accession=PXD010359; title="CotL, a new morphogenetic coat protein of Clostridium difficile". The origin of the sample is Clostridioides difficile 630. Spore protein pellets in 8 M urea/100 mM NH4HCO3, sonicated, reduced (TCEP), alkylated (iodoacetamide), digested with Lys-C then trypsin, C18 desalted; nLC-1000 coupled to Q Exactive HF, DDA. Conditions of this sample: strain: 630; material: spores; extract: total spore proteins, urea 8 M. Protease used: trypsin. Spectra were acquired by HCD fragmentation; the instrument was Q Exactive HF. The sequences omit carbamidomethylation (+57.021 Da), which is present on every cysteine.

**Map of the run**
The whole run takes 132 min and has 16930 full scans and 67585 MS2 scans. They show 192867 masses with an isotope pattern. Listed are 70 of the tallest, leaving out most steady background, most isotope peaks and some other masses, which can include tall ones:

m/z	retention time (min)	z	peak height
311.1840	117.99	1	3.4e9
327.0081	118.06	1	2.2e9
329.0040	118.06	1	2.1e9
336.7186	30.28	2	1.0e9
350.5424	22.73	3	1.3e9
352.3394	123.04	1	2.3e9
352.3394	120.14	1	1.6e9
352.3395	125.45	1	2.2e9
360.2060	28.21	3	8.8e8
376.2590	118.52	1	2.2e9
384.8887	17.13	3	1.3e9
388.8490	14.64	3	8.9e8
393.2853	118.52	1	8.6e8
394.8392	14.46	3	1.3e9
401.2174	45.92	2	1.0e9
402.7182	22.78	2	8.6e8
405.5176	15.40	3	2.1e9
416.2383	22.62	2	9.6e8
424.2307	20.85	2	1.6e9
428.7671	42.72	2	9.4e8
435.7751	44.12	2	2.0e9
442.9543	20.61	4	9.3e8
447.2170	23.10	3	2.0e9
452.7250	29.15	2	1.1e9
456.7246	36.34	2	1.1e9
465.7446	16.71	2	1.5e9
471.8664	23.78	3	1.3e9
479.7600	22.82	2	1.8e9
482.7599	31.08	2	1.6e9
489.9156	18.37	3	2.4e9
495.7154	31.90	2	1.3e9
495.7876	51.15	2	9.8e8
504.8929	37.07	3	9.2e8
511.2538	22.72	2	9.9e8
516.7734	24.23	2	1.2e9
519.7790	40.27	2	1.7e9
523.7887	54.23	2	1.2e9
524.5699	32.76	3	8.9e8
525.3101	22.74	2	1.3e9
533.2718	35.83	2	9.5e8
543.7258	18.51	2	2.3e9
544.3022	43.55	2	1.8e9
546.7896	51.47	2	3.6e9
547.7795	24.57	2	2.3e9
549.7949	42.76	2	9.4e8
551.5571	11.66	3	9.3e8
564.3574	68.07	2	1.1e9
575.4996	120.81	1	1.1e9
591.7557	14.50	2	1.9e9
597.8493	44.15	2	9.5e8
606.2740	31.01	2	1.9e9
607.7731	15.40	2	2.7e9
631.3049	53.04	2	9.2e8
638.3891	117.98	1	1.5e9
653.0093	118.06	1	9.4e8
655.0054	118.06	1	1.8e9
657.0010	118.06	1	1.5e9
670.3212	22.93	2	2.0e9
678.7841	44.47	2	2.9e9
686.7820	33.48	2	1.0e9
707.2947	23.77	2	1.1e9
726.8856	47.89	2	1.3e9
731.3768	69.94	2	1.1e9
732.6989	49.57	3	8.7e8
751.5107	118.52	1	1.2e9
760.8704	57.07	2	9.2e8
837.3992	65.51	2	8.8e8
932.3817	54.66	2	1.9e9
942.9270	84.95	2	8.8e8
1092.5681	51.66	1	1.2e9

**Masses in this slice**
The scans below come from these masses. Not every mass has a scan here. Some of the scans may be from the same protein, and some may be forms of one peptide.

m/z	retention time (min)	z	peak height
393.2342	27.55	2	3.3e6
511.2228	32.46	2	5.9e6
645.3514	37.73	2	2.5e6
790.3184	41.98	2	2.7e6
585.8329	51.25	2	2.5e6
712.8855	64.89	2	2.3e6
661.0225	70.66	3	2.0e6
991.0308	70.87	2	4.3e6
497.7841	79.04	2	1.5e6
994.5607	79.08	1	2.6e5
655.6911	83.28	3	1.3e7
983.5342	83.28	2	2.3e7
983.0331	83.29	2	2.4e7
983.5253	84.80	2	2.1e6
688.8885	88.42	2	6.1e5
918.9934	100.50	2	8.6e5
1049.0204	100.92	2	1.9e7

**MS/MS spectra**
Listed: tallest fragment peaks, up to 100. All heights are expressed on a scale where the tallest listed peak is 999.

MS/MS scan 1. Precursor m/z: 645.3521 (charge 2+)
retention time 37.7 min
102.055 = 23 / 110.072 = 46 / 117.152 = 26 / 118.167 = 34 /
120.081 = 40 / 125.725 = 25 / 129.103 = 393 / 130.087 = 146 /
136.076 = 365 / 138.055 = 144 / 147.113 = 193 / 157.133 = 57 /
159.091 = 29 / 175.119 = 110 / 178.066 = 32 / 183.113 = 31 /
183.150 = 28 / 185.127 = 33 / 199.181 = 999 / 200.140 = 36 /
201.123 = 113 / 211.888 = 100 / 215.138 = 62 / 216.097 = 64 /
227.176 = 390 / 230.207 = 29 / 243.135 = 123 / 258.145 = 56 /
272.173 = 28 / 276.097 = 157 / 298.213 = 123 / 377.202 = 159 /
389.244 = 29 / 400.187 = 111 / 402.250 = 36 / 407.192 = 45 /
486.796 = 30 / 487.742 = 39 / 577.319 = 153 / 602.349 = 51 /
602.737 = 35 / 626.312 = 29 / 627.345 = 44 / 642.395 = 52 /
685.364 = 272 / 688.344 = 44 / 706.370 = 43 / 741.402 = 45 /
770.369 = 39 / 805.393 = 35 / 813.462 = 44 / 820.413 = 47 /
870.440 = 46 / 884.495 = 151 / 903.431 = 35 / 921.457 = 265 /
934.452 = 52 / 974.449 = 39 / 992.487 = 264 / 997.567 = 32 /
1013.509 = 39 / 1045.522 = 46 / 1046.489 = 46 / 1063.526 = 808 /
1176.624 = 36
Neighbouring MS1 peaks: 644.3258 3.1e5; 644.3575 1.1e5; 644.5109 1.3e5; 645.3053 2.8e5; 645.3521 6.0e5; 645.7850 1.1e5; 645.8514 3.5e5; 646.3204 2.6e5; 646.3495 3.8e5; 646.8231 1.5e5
Candidates:
1. IIAATNESLTEK | 99%
Annotated peaks:
- 147.11: y1 +K
- 377.20: y3 +TE
- 577.32: y5 +SL
- 706.37: y6 +E
- 820.41: y7 +N
- 921.46: y8 +T
- 992.49: y9 +A
- 1063.53: y10 +A
- 1176.62: y11 +I
- 227.18: b2 +II
- 298.21: b3 +A
- 129.10: y1-H2O
- 130.09: y1-NH3
- 258.15: y2-H2O
- 688.34: y6-H2O
- 903.43: y8-H2O
- 487.74: y9-H2O 2+
- 1045.52: y10-H2O
- 1046.49: y10-NH3
- 199.18: a2
- 157.13: internal-IA-CO
- 183.11: internal-SL-H2O
- 185.13: internal-IA
- 201.12: internal-SL
- 215.14: internal-LT
- 216.10: internal-TN
- 102.06: E immonium

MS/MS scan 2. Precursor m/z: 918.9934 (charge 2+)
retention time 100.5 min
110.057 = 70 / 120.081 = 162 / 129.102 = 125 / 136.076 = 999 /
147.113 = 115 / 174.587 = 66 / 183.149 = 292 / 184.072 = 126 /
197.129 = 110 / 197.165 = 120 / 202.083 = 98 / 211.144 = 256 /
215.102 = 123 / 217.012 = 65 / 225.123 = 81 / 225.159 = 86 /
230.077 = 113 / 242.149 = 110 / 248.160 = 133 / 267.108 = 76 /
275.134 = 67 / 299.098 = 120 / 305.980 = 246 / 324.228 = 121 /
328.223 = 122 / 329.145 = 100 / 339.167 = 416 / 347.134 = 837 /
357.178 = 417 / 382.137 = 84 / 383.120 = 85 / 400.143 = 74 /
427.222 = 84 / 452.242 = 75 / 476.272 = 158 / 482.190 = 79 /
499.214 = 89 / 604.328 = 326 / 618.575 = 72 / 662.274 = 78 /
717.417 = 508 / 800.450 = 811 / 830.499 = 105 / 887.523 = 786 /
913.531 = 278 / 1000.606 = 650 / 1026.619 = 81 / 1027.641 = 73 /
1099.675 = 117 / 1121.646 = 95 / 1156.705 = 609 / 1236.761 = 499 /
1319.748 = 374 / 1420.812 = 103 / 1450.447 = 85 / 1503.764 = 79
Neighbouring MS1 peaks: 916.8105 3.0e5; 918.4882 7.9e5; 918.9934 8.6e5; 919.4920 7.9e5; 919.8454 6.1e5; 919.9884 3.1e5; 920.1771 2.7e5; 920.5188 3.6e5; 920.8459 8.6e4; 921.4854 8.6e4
Candidates:
1. VDNSTYGVLGIIQDITK at M+1 | 99%
Annotated peaks:
- 147.11: y1 +K
- 248.16: y2 +T
- 476.27: y4 +DI
- 604.33: y5 +Q
- 717.42: y6 +I
- 830.50: y7 +I
- 887.52: y8 +G
- 1000.61: y9 +L
- 1099.68: y10 +V
- 1156.71: y11 +G
- 1319.75: y12 +Y
- 1420.81: y13 +T
- 215.10: b2 +VD
- 329.15: b3 +N
- 129.10: y1-H2O
- 499.21: b5-H2O
- 662.27: b6-H2O
- 184.07: internal-NS-H2O
- 202.08: internal-NS
- 230.08: internal-DN
- 242.15: internal-IQ
- 357.18: internal-IQD
- 136.08: Y immonium

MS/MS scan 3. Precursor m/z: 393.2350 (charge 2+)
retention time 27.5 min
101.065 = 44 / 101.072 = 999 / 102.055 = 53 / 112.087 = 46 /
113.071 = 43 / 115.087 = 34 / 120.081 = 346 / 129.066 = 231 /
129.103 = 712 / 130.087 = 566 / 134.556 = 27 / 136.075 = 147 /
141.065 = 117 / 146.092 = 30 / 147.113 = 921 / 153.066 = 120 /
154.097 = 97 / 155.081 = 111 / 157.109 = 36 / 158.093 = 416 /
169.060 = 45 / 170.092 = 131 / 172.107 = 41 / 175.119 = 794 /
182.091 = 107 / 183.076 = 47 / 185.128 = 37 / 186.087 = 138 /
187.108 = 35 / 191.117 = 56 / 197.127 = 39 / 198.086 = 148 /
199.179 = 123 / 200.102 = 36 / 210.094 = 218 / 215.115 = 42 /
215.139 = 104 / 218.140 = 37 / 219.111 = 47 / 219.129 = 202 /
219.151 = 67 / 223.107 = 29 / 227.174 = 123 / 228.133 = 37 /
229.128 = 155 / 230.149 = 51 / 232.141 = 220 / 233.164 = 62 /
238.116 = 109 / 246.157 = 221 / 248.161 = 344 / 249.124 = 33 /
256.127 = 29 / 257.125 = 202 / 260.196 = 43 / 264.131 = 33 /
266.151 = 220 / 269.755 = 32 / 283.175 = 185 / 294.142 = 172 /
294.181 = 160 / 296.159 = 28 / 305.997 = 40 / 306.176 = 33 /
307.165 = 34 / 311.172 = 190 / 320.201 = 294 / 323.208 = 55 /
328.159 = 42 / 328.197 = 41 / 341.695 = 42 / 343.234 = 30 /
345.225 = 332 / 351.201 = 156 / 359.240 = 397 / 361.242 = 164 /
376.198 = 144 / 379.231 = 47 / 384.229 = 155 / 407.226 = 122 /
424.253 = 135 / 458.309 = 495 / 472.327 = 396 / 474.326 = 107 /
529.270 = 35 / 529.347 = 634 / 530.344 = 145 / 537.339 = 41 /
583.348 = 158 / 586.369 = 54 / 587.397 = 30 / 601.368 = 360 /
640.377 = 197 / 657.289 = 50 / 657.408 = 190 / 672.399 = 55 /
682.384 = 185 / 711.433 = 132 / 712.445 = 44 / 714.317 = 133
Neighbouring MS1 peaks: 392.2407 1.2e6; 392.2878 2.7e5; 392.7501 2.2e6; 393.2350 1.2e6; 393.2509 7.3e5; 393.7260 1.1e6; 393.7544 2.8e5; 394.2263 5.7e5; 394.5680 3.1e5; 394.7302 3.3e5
Candidates:
1. GAQAIIGR | 99%
Annotated peaks:
- 175.12: y1 +R
- 232.14: y2 +G
- 345.23: y3 +I
- 458.31: y4 +I
- 529.35: y5 +A
- 657.41: y6 +Q
- 129.07: b2 +GA
- 257.13: b3 +Q
- 328.16: b4 +A
- 157.11: y1-H2O
- 158.09: y1-NH3
- 215.12: y2-NH3
- 328.20: y3-NH3
- 640.38: y6-NH3
- 101.07: a2
- 229.13: a3
- 384.23: parent-H2O 2+
- 112.09: R-NH3 immonium

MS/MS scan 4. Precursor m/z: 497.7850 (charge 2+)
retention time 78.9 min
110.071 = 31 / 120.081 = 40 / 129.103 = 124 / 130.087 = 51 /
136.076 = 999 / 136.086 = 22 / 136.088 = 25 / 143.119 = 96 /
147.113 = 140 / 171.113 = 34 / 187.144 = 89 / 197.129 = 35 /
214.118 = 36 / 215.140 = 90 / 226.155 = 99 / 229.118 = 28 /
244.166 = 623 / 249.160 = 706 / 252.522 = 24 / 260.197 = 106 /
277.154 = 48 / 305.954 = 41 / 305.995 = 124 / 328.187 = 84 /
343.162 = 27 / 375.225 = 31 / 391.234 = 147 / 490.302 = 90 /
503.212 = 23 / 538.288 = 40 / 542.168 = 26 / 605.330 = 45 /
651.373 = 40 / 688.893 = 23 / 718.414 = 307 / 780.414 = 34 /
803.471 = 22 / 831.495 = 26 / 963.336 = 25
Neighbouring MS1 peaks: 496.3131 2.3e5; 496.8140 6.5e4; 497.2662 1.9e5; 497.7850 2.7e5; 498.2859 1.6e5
Candidates:
1. YILDVFPK | 99%
Annotated peaks:
- 147.11: y1 +K
- 244.17: y2 +P
- 391.23: y3 +F
- 490.30: y4 +V
- 605.33: y5 +D
- 718.41: y6 +L
- 831.50: y7 +I
- 277.15: b2 +YI
- 129.10: y1-H2O
- 130.09: y1-NH3
- 226.16: y2-H2O
- 249.16: a2
- 229.12: internal-LD
- 328.19: internal-LDV
- 120.08: F immonium
- 136.08: Y immonium

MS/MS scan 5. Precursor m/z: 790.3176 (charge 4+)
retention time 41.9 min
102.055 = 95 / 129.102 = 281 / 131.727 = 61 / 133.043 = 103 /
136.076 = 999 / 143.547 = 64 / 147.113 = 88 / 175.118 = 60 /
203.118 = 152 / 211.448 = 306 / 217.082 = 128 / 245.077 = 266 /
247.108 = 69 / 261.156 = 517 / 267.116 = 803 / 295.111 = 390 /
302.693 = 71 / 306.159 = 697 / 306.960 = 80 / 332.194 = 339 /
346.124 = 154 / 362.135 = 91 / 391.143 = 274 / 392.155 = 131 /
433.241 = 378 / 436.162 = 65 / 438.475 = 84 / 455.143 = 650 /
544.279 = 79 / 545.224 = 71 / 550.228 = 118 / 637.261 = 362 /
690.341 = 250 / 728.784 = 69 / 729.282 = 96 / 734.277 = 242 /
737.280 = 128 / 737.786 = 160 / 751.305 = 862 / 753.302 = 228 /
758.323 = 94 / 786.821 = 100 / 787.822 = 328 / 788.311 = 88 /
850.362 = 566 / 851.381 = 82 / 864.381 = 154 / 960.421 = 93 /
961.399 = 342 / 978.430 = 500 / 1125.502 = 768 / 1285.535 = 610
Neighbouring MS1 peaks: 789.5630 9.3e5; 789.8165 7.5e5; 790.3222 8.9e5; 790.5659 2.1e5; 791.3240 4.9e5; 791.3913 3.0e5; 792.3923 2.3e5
Candidates: no confident match

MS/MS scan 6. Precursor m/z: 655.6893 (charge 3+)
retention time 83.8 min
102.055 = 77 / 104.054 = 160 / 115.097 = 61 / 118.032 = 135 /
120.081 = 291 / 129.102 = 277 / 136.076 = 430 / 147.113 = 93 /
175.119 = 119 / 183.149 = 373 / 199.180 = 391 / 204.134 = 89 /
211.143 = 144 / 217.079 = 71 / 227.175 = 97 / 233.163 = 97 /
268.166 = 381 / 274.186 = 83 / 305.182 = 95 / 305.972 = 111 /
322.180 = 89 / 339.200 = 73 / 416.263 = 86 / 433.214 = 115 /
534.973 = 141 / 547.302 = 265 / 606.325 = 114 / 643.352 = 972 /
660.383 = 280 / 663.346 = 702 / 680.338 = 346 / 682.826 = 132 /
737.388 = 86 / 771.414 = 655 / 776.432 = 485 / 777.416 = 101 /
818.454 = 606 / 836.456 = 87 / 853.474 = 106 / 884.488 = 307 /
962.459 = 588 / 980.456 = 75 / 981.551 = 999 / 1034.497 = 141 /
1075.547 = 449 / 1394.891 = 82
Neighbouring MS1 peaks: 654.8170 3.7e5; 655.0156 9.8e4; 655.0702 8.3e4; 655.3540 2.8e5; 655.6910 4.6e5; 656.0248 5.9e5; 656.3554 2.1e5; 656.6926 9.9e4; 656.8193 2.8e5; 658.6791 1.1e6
Candidates:
1. LIEANAAAVMPLGAPIGSNR | 90%
Annotated peaks:
- 175.12: y1 +R
- 433.21: y4 +GSN
- 643.35: y6 +PI
- 322.18: y6 2+
- 771.41: y8 +GA
- 884.49: y9 +L
- 981.55: y10 +P
- 606.33: y12 2+ +VM
- 227.18: b2 +LI
- 853.47: b9
- 737.39: b8-NH3
- 836.46: b9-NH3
- 199.18: a2
- 268.17: internal-PLG
- 339.20: internal-PLGA
- 102.06: E immonium
- 104.05: M immonium

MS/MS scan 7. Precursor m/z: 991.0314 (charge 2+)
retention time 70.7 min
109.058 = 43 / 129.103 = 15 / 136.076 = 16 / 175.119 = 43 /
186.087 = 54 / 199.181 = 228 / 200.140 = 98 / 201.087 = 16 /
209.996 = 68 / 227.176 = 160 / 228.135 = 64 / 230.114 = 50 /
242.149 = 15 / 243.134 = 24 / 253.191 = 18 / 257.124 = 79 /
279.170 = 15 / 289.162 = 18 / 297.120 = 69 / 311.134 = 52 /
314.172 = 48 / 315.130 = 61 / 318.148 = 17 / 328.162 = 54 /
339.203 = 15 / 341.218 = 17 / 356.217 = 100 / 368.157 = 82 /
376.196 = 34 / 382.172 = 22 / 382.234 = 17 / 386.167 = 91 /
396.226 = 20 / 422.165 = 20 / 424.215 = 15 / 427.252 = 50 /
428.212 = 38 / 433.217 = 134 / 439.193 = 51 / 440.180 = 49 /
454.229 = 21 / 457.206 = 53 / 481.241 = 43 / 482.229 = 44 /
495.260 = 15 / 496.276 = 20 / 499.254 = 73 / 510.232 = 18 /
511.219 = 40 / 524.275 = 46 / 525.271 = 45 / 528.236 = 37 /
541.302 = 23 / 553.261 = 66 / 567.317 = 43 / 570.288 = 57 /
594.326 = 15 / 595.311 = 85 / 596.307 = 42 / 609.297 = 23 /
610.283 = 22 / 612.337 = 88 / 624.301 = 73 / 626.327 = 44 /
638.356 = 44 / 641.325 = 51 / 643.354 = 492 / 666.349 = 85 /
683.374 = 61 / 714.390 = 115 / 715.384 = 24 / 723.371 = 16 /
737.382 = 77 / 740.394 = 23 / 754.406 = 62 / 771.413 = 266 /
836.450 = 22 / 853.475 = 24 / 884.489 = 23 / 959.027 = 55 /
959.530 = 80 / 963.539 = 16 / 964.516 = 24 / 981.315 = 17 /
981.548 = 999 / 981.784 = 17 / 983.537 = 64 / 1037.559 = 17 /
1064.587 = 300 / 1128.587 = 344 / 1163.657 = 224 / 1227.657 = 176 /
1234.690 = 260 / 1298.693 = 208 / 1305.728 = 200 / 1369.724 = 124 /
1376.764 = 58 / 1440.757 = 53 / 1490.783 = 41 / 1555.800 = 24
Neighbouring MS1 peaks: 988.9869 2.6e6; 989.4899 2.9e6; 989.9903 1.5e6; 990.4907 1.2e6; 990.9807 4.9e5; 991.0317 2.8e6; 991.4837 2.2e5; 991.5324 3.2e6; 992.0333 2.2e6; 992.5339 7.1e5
Against scan 6, the neutral mass is about 16.00 Da heavier. Shared peaks include scan 6's b2, b9, y1, y4, y6, y8, y9 and y10.
Candidates:
1. LIEANAAAVM[+15.9949]PLGAPIGSNR | 99%
Annotated peaks:
- 175.12: y1 +R
- 289.16: y2 +N
- 376.20: y3 +S
- 433.22: y4 +G
- 643.35: y6 +PI
- 714.39: y7 +A
- 771.41: y8 +G
- 884.49: y9 +L
- 981.55: y10 +P
- 1128.59: y11 +M[+15.9949]
- 1227.66: y12 +V
- 1298.69: y13 +A
- 1369.72: y14 +A
- 1440.76: y15 +A
- 227.18: b2 +LI
- 356.22: b3 +E
- 427.25: b4 +A
- 541.30: b5 +N
- 612.34: b6 +A
- 683.37: b7 +A
- 754.41: b8 +A
- 853.48: b9 +V
- 626.33: y6-NH3
- 963.54: y10-H2O
- 964.52: y10-NH3
- 1064.59: y11-CH4SO
- 1163.66: y12-CH4SO
- 1234.69: y13-CH4SO
- 1305.73: y14-CH4SO
- 1376.76: y15-CH4SO
- 524.28: b5-NH3
- 594.33: b6-H2O
- 595.31: b6-NH3
- 666.35: b7-NH3
- 737.38: b8-NH3
- 836.45: b9-NH3
- 199.18: a2
- 959.03: parent-CH4SO 2+
- 186.09: internal-AN
- 201.09: internal-EA
- 242.15: internal-AAV
- 243.13: internal-IE
- 257.12: internal-ANA
- 297.12: internal-EAN-H2O
- 314.17: internal-IEA
- 315.13: internal-EAN
- 318.15: internal-AVM[+15.9949]
- 328.16: internal-ANAA
- 339.20: internal-PLGA
- 386.17: internal-EANA
- 428.21: internal-IEAN
- 959.53: parent-CH4SO 2+ isotope

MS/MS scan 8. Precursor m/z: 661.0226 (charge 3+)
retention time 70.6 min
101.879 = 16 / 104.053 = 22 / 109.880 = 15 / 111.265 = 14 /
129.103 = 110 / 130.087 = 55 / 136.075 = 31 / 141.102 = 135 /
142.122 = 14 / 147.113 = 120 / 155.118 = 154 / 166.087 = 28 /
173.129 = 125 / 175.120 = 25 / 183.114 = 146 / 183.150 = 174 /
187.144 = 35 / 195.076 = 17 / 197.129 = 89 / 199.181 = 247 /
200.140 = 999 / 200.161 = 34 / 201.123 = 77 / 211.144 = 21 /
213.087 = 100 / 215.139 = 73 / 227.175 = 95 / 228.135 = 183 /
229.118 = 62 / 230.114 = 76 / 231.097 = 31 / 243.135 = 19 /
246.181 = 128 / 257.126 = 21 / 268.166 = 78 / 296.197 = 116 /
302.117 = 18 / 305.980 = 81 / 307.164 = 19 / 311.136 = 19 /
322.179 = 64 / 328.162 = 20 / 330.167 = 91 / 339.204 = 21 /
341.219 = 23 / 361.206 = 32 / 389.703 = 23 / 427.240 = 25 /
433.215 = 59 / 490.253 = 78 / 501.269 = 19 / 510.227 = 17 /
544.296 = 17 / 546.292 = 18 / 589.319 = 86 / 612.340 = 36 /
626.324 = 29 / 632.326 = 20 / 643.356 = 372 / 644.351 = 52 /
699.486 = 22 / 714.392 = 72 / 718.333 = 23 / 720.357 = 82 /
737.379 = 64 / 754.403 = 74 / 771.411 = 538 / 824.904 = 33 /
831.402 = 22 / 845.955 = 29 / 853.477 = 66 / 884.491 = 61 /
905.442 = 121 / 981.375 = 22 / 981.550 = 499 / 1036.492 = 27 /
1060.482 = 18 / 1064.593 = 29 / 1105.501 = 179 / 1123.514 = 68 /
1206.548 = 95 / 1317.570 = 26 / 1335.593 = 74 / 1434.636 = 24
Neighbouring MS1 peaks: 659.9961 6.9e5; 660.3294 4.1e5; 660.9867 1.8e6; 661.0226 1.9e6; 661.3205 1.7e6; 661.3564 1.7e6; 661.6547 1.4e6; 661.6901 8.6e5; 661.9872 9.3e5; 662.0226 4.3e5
The same neutral mass as scan 7, at another charge and at about the same time. Shared peaks include that scan's b9, y1, y4, y6, y7, y8, y9 and y10.
Candidates:
1. LIEANAAAVM[+15.9949]PLGAPIGSNR | 99%
Annotated peaks:
- 175.12: y1 +R
- 433.22: y4 +GSN
- 546.29: y5 +I
- 643.36: y6 +P
- 322.18: y6 2+
- 714.39: y7 +A
- 771.41: y8 +G
- 884.49: y9 +L
- 981.55: y10 +P
- 227.18: b2 +LI
- 612.34: b6
- 754.40: b8 +AA
- 853.48: b9 +V
- 626.32: y6-NH3
- 737.38: b8-NH3
- 199.18: a2
- 257.13: internal-ANA
- 268.17: internal-PLG
- 328.16: internal-ANAA
- 339.20: internal-PLGA
- 104.05: M immonium

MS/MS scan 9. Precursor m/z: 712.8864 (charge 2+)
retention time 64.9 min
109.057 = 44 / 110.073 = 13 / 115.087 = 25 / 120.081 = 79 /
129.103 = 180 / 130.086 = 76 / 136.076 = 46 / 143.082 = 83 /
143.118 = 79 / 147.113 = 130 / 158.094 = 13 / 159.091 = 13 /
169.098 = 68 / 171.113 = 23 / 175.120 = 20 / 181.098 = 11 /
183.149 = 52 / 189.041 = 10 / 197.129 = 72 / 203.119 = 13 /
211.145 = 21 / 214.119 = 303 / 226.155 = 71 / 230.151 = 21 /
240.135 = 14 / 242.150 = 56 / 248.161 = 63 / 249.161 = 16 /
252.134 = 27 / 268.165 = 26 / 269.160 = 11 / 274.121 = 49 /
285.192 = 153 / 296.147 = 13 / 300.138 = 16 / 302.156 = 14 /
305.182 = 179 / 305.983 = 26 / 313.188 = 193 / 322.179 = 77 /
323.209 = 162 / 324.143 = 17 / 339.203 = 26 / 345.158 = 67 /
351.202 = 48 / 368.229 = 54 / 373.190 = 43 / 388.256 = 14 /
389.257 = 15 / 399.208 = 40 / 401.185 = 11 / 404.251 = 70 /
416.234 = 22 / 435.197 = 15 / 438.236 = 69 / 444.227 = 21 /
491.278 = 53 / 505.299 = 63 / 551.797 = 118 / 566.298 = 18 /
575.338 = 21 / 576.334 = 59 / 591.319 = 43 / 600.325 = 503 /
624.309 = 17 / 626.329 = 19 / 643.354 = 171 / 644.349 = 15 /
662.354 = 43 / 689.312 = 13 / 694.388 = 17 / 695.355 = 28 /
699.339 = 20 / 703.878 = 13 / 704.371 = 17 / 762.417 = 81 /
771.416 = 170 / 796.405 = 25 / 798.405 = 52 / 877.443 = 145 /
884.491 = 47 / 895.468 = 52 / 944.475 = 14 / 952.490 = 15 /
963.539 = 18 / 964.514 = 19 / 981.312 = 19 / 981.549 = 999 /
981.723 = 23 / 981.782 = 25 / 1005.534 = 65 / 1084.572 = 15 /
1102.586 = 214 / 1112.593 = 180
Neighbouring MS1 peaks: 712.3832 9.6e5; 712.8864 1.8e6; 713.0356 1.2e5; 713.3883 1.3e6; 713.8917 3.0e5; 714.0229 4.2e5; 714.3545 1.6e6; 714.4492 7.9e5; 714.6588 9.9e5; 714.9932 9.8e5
Compared with scan 6, this peptide measures about 540.29 Da lighter. Recurring here: that scan's y1, y6, y8, y9 and y10. Shifted by that mass: that scan's b9 to 313.19 (b4 here).
Candidates:
1. AAAVMPLGAPIGSNR | 99%
Annotated peaks:
- 175.12: y1 +R
- 643.35: y6
- 771.42: y8 +GA
- 884.49: y9 +L
- 981.55: y10 +P
- 491.28: y10 2+
- 1112.59: y11 +M
- 143.08: b2 +AA
- 214.12: b3 +A
- 313.19: b4 +V
- 444.23: b5 +M
- 158.09: y1-NH3
- 626.33: y6-NH3
- 963.54: y10-H2O
- 964.51: y10-NH3
- 115.09: a2
- 285.19: a4
- 416.23: a5
- 703.88: parent-H2O 2+
- 704.37: parent-NH3 2+
- 242.15: internal-AAV
- 268.17: internal-PLG
- 302.16: internal-AVM
- 339.20: internal-PLGA
- 373.19: internal-AAVM
- 399.21: internal-AVMP

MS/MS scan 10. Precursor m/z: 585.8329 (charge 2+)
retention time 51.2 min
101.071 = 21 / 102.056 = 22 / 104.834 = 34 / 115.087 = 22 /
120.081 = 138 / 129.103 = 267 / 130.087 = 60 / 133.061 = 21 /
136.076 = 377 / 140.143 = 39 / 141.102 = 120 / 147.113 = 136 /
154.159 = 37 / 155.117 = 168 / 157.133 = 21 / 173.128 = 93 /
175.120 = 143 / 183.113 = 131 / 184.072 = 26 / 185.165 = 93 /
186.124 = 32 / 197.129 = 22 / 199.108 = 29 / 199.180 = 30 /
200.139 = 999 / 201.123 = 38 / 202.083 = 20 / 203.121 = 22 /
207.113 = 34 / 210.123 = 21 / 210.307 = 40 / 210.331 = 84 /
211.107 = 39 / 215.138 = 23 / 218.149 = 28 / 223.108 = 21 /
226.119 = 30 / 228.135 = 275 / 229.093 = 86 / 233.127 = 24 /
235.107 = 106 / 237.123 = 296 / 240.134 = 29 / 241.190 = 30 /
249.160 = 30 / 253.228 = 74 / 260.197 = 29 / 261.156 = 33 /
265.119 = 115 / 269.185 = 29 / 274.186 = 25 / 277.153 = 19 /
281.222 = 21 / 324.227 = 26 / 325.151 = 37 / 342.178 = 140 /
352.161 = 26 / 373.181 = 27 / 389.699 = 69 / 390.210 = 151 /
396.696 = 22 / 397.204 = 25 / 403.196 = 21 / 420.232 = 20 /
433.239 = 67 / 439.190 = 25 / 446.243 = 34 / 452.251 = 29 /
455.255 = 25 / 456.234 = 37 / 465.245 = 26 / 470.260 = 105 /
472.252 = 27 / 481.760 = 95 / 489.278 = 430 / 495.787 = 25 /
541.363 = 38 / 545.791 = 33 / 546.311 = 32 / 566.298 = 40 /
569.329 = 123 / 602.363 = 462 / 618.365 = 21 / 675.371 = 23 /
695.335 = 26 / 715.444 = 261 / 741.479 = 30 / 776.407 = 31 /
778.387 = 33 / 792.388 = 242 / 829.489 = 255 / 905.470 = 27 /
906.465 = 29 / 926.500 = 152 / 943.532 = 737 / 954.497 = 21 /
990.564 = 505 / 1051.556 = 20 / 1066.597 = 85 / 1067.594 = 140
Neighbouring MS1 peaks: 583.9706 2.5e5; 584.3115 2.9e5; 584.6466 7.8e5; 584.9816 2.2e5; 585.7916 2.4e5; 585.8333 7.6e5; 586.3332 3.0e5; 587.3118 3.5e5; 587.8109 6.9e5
Candidates:
1. NINNLIVNTR | 99%
Annotated peaks:
- 175.12: y1 +R
- 390.21: y3 +NT
- 489.28: y4 +V
- 602.36: y5 +I
- 715.44: y6 +L
- 829.49: y7 +N
- 943.53: y8 +N
- 228.14: b2 +NI
- 342.18: b3 +N
- 373.18: y3-NH3
- 472.25: y4-NH3
- 926.50: y8-NH3
- 210.12: b2-H2O
- 211.11: b2-NH3
- 325.15: b3-NH3
- 439.19: b4-NH3
- 200.14: a2
- 229.09: internal-NN

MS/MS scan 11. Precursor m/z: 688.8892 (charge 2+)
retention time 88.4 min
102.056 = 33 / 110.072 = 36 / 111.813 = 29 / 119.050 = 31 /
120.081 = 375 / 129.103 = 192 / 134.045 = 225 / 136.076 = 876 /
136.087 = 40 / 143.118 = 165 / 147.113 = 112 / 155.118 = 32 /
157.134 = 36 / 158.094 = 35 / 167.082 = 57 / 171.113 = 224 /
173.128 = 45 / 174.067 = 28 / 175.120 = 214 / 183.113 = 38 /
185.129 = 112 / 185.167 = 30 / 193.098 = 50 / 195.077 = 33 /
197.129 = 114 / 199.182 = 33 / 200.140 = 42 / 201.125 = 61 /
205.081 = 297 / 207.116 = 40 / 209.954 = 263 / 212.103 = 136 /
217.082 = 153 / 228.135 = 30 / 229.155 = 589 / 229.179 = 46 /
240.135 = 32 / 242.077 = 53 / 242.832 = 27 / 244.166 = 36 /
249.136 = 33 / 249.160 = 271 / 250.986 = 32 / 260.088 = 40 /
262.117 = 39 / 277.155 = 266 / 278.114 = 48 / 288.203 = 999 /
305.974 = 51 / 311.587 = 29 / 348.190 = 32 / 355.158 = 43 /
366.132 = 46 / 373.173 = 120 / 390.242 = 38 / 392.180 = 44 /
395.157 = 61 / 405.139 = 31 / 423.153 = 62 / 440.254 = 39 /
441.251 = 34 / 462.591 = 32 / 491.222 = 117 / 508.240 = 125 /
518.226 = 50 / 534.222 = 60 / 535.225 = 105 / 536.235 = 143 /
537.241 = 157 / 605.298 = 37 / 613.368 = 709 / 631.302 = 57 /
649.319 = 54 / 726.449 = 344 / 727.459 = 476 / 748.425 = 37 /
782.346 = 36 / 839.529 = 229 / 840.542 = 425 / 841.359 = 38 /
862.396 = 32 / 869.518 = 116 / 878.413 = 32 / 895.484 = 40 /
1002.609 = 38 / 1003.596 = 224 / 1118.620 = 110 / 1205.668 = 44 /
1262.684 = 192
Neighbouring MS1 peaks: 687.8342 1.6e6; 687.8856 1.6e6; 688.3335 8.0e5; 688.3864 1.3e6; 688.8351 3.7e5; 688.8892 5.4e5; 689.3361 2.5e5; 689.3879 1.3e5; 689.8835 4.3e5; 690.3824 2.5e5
Candidates:
1. IGSDYIIPLDIR at M+2 | 99%
Annotated peaks:
- 175.12: y1 +R
- 288.20: y2 +I
- 613.37: y5 +PLD
- 726.45: y6 +I
- 839.53: y7 +I
- 1002.61: y8 +Y
- 171.11: b2 +IG
- 373.17: b4 +SD
- 536.24: b5 +Y
- 649.32: b6 +I
- 158.09: y1-NH3
- 240.14: b3-H2O
- 355.16: b4-H2O
- 518.23: b5-H2O
- 631.30: b6-H2O
- 143.12: a2
- 508.24: a5
- 242.08: internal-GSD-H2O
- 260.09: internal-GSD
- 366.13: internal-SDY
- 390.24: internal-YII
- 392.18: internal-DYI
- 423.15: internal-GSDY
- 136.08: Y immonium
- 537.24: b5 isotope
- 727.46: y6 isotope

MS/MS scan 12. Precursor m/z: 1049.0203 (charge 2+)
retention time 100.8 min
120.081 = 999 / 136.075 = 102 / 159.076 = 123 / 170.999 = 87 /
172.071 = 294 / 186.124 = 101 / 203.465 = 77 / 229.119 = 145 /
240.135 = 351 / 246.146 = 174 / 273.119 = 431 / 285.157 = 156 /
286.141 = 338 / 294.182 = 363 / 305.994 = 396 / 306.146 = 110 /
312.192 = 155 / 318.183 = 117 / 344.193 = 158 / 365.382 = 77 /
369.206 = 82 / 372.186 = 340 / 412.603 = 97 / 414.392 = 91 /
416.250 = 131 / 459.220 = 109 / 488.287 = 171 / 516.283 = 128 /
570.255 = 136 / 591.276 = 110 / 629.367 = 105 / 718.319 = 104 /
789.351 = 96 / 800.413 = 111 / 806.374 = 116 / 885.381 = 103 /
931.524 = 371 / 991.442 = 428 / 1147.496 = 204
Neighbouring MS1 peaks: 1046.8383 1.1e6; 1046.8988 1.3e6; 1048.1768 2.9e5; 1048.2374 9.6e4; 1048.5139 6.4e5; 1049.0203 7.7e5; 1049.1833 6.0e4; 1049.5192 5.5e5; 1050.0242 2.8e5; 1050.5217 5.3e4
Candidates:
1. TGNVSEFANASSPLTGFLGNL at M+1 | 90%
Annotated peaks:
- 246.15: y2 +NL
- 416.25: y4 +LG
- 931.52: y9
- 159.08: b2 +TG
- 273.12: b3 +N
- 372.19: b4 +V
- 459.22: b5 +S
- 806.37: b8 +EFA
- 991.44: b10 +NA
- 229.12: y2-NH3
- 285.16: y3-H2O
- 286.14: y3-NH3
- 570.26: b6-H2O
- 1147.50: b12-H2O
- 344.19: a4
- 172.07: internal-GN
- 294.18: internal-PLT-H2O
- 306.15: internal-TGF
- 312.19: internal-PLT
- 318.18: internal-GFL
- 516.28: internal-PLTGF
- 629.37: internal-PLTGFL
- 120.08: F immonium

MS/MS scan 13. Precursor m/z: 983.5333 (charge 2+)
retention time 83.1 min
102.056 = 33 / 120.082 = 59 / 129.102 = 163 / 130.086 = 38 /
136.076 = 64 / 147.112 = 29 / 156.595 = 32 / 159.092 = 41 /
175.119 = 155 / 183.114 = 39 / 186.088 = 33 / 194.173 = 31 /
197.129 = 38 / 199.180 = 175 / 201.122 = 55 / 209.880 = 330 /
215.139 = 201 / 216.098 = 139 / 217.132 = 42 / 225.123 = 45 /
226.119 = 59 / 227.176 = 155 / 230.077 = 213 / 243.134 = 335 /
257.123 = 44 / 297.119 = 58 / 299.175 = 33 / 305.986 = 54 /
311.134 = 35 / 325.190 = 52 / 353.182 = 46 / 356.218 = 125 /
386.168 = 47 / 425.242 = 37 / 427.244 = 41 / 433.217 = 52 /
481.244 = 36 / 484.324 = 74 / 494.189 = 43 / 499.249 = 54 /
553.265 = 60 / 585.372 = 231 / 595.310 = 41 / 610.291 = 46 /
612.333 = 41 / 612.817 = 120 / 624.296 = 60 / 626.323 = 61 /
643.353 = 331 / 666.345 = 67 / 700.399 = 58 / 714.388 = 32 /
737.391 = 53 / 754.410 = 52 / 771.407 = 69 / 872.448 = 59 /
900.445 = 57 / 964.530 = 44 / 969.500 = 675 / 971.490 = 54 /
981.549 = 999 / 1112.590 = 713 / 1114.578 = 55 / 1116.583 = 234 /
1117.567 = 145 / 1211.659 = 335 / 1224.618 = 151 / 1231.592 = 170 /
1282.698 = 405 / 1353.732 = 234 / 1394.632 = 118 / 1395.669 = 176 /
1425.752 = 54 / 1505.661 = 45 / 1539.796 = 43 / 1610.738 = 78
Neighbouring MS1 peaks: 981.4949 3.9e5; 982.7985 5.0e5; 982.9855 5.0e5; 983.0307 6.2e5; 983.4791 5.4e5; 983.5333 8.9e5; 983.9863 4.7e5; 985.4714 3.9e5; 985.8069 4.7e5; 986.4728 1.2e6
Candidates:
1. LIEANAAAVMPLGAPIGSNR at M+1 | 99%
Annotated peaks:
- 175.12: y1 +R
- 433.22: y4 +GSN
- 643.35: y6 +PI
- 714.39: y7 +A
- 771.41: y8 +G
- 981.55: y10 +PL
- 1112.59: y11 +M
- 1211.66: y12 +V
- 1282.70: y13 +A
- 1353.73: y14 +A
- 227.18: b2 +LI
- 356.22: b3 +E
- 612.33: b6 +ANA
- 754.41: b8 +AA
- 626.32: y6-NH3
- 964.53: y10-NH3
- 595.31: b6-NH3
- 666.35: b7-NH3
- 199.18: a2
- 186.09: internal-AN
- 215.14: internal-IE-CO
- 225.12: internal-IE-H2O
- 226.12: internal-GAP
- 243.13: internal-IE
- 257.12: internal-ANA
- 386.17: internal-EANA
- 102.06: E immonium

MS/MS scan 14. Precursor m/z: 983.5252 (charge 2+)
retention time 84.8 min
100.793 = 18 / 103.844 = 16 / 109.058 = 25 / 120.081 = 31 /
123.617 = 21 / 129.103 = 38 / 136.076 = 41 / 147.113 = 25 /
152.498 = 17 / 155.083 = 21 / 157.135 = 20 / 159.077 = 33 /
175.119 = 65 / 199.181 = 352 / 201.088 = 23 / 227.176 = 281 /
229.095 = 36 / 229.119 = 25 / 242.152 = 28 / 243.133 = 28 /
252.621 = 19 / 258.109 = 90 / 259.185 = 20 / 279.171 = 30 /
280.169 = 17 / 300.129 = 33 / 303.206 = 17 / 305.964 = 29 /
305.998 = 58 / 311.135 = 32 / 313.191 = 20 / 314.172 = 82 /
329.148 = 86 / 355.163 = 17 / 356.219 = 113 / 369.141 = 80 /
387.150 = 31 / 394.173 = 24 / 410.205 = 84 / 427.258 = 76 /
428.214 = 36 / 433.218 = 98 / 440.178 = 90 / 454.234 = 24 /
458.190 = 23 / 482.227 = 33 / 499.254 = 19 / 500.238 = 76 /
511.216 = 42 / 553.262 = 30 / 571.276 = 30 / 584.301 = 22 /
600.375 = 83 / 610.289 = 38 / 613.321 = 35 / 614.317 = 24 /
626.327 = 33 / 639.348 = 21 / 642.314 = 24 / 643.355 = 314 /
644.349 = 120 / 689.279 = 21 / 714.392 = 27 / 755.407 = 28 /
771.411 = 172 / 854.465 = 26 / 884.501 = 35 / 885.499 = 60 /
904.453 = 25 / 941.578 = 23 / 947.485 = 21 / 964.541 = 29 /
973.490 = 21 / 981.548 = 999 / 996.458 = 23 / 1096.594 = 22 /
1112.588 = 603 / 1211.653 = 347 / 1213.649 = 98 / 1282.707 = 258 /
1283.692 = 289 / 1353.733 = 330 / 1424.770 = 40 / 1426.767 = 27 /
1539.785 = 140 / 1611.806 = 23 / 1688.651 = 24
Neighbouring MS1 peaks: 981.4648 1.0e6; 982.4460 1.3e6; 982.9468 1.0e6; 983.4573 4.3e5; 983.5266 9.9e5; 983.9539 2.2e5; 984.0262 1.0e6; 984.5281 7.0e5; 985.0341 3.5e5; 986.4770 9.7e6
Relative to scan 6, this peptide measures about 0.99 Da heavier. The peaks in common include scan 6's b2, y1, y4, y6, y8, y9 and y10. Shifted by that mass: scan 6's b9 to 854.47.
Candidates:
1. LIEAN[+0.9840]AAAVMPLGAPIGSNR | 99%
Annotated peaks:
- 175.12: y1 +R
- 433.22: y4 +GSN
- 643.36: y6 +PI
- 714.39: y7 +A
- 771.41: y8 +G
- 884.50: y9 +L
- 981.55: y10 +P
- 1112.59: y11 +M
- 1211.65: y12 +V
- 1282.71: y13 +A
- 1353.73: y14 +A
- 1424.77: y15 +A
- 1539.79: y16 +N[+0.9840]
- 227.18: b2 +LI
- 356.22: b3 +E
- 427.26: b4 +A
- 613.32: b6 +N[+0.9840]A
- 755.41: b8 +AA
- 854.47: b9 +V
- 626.33: y6-NH3
- 199.18: a2
- 201.09: internal-EA
- 242.15: internal-AAV
- 243.13: internal-IE
- 258.11: internal-AN[+0.9840]A
- 314.17: internal-IEA
- 329.15: internal-AN[+0.9840]AA
- 387.15: internal-EAN[+0.9840]A

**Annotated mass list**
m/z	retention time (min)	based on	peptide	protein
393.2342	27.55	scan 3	GAQAIIGR	Transcriptional regulator, sigma-54-dependent (Q181W8)
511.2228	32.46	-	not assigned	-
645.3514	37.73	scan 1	IIAATNESLTEK	Transcriptional regulator, sigma-54-dependent (Q181W8)
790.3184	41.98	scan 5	not assigned	-
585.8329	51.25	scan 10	NINNLIVNTR	Transcriptional regulator, sigma-54-dependent (Q181W8)
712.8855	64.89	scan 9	AAAVMPLGAPIGSNR	thiG
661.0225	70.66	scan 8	LIEANAAAVM[+15.9949]PLGAPIGSNR	thiG
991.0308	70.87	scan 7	LIEANAAAVM[+15.9949]PLGAPIGSNR	thiG
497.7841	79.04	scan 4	YILDVFPK	Transcriptional regulator, sigma-54-dependent (Q181W8)
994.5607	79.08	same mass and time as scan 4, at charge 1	YILDVFPK	Transcriptional regulator, sigma-54-dependent (Q181W8)
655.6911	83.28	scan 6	LIEANAAAVMPLGAPIGSNR	thiG
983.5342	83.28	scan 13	LIEANAAAVMPLGAPIGSNR at M+1	thiG
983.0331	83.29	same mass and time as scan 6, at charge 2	LIEANAAAVMPLGAPIGSNR	thiG
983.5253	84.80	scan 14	LIEAN[+0.9840]AAAVMPLGAPIGSNR	thiG
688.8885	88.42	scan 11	IGSDYIIPLDIR at M+2	Transcriptional regulator, sigma-54-dependent (Q181W8)
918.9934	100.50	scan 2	VDNSTYGVLGIIQDITK at M+1	Transcriptional regulator, sigma-54-dependent (Q181W8)
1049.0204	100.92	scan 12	TGNVSEFANASSPLTGFLGNL at M+1	thiG

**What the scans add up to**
- Scans 1, 2, 3, 4, 10 and 11: 6 peptides of Transcriptional regulator, sigma-54-dependent (CD630_23830, Q181W8). These scans cover residues 52-59, 242-249, 270-279, 285-301 and 452-475 of its 663 residues.
- Scans 6, 7, 8, 9, 12, 13 and 14: 3 peptides of Thiazole synthase (thiG, Q186R1). These scans cover residues 141-160 and 236-256 of its 256 residues.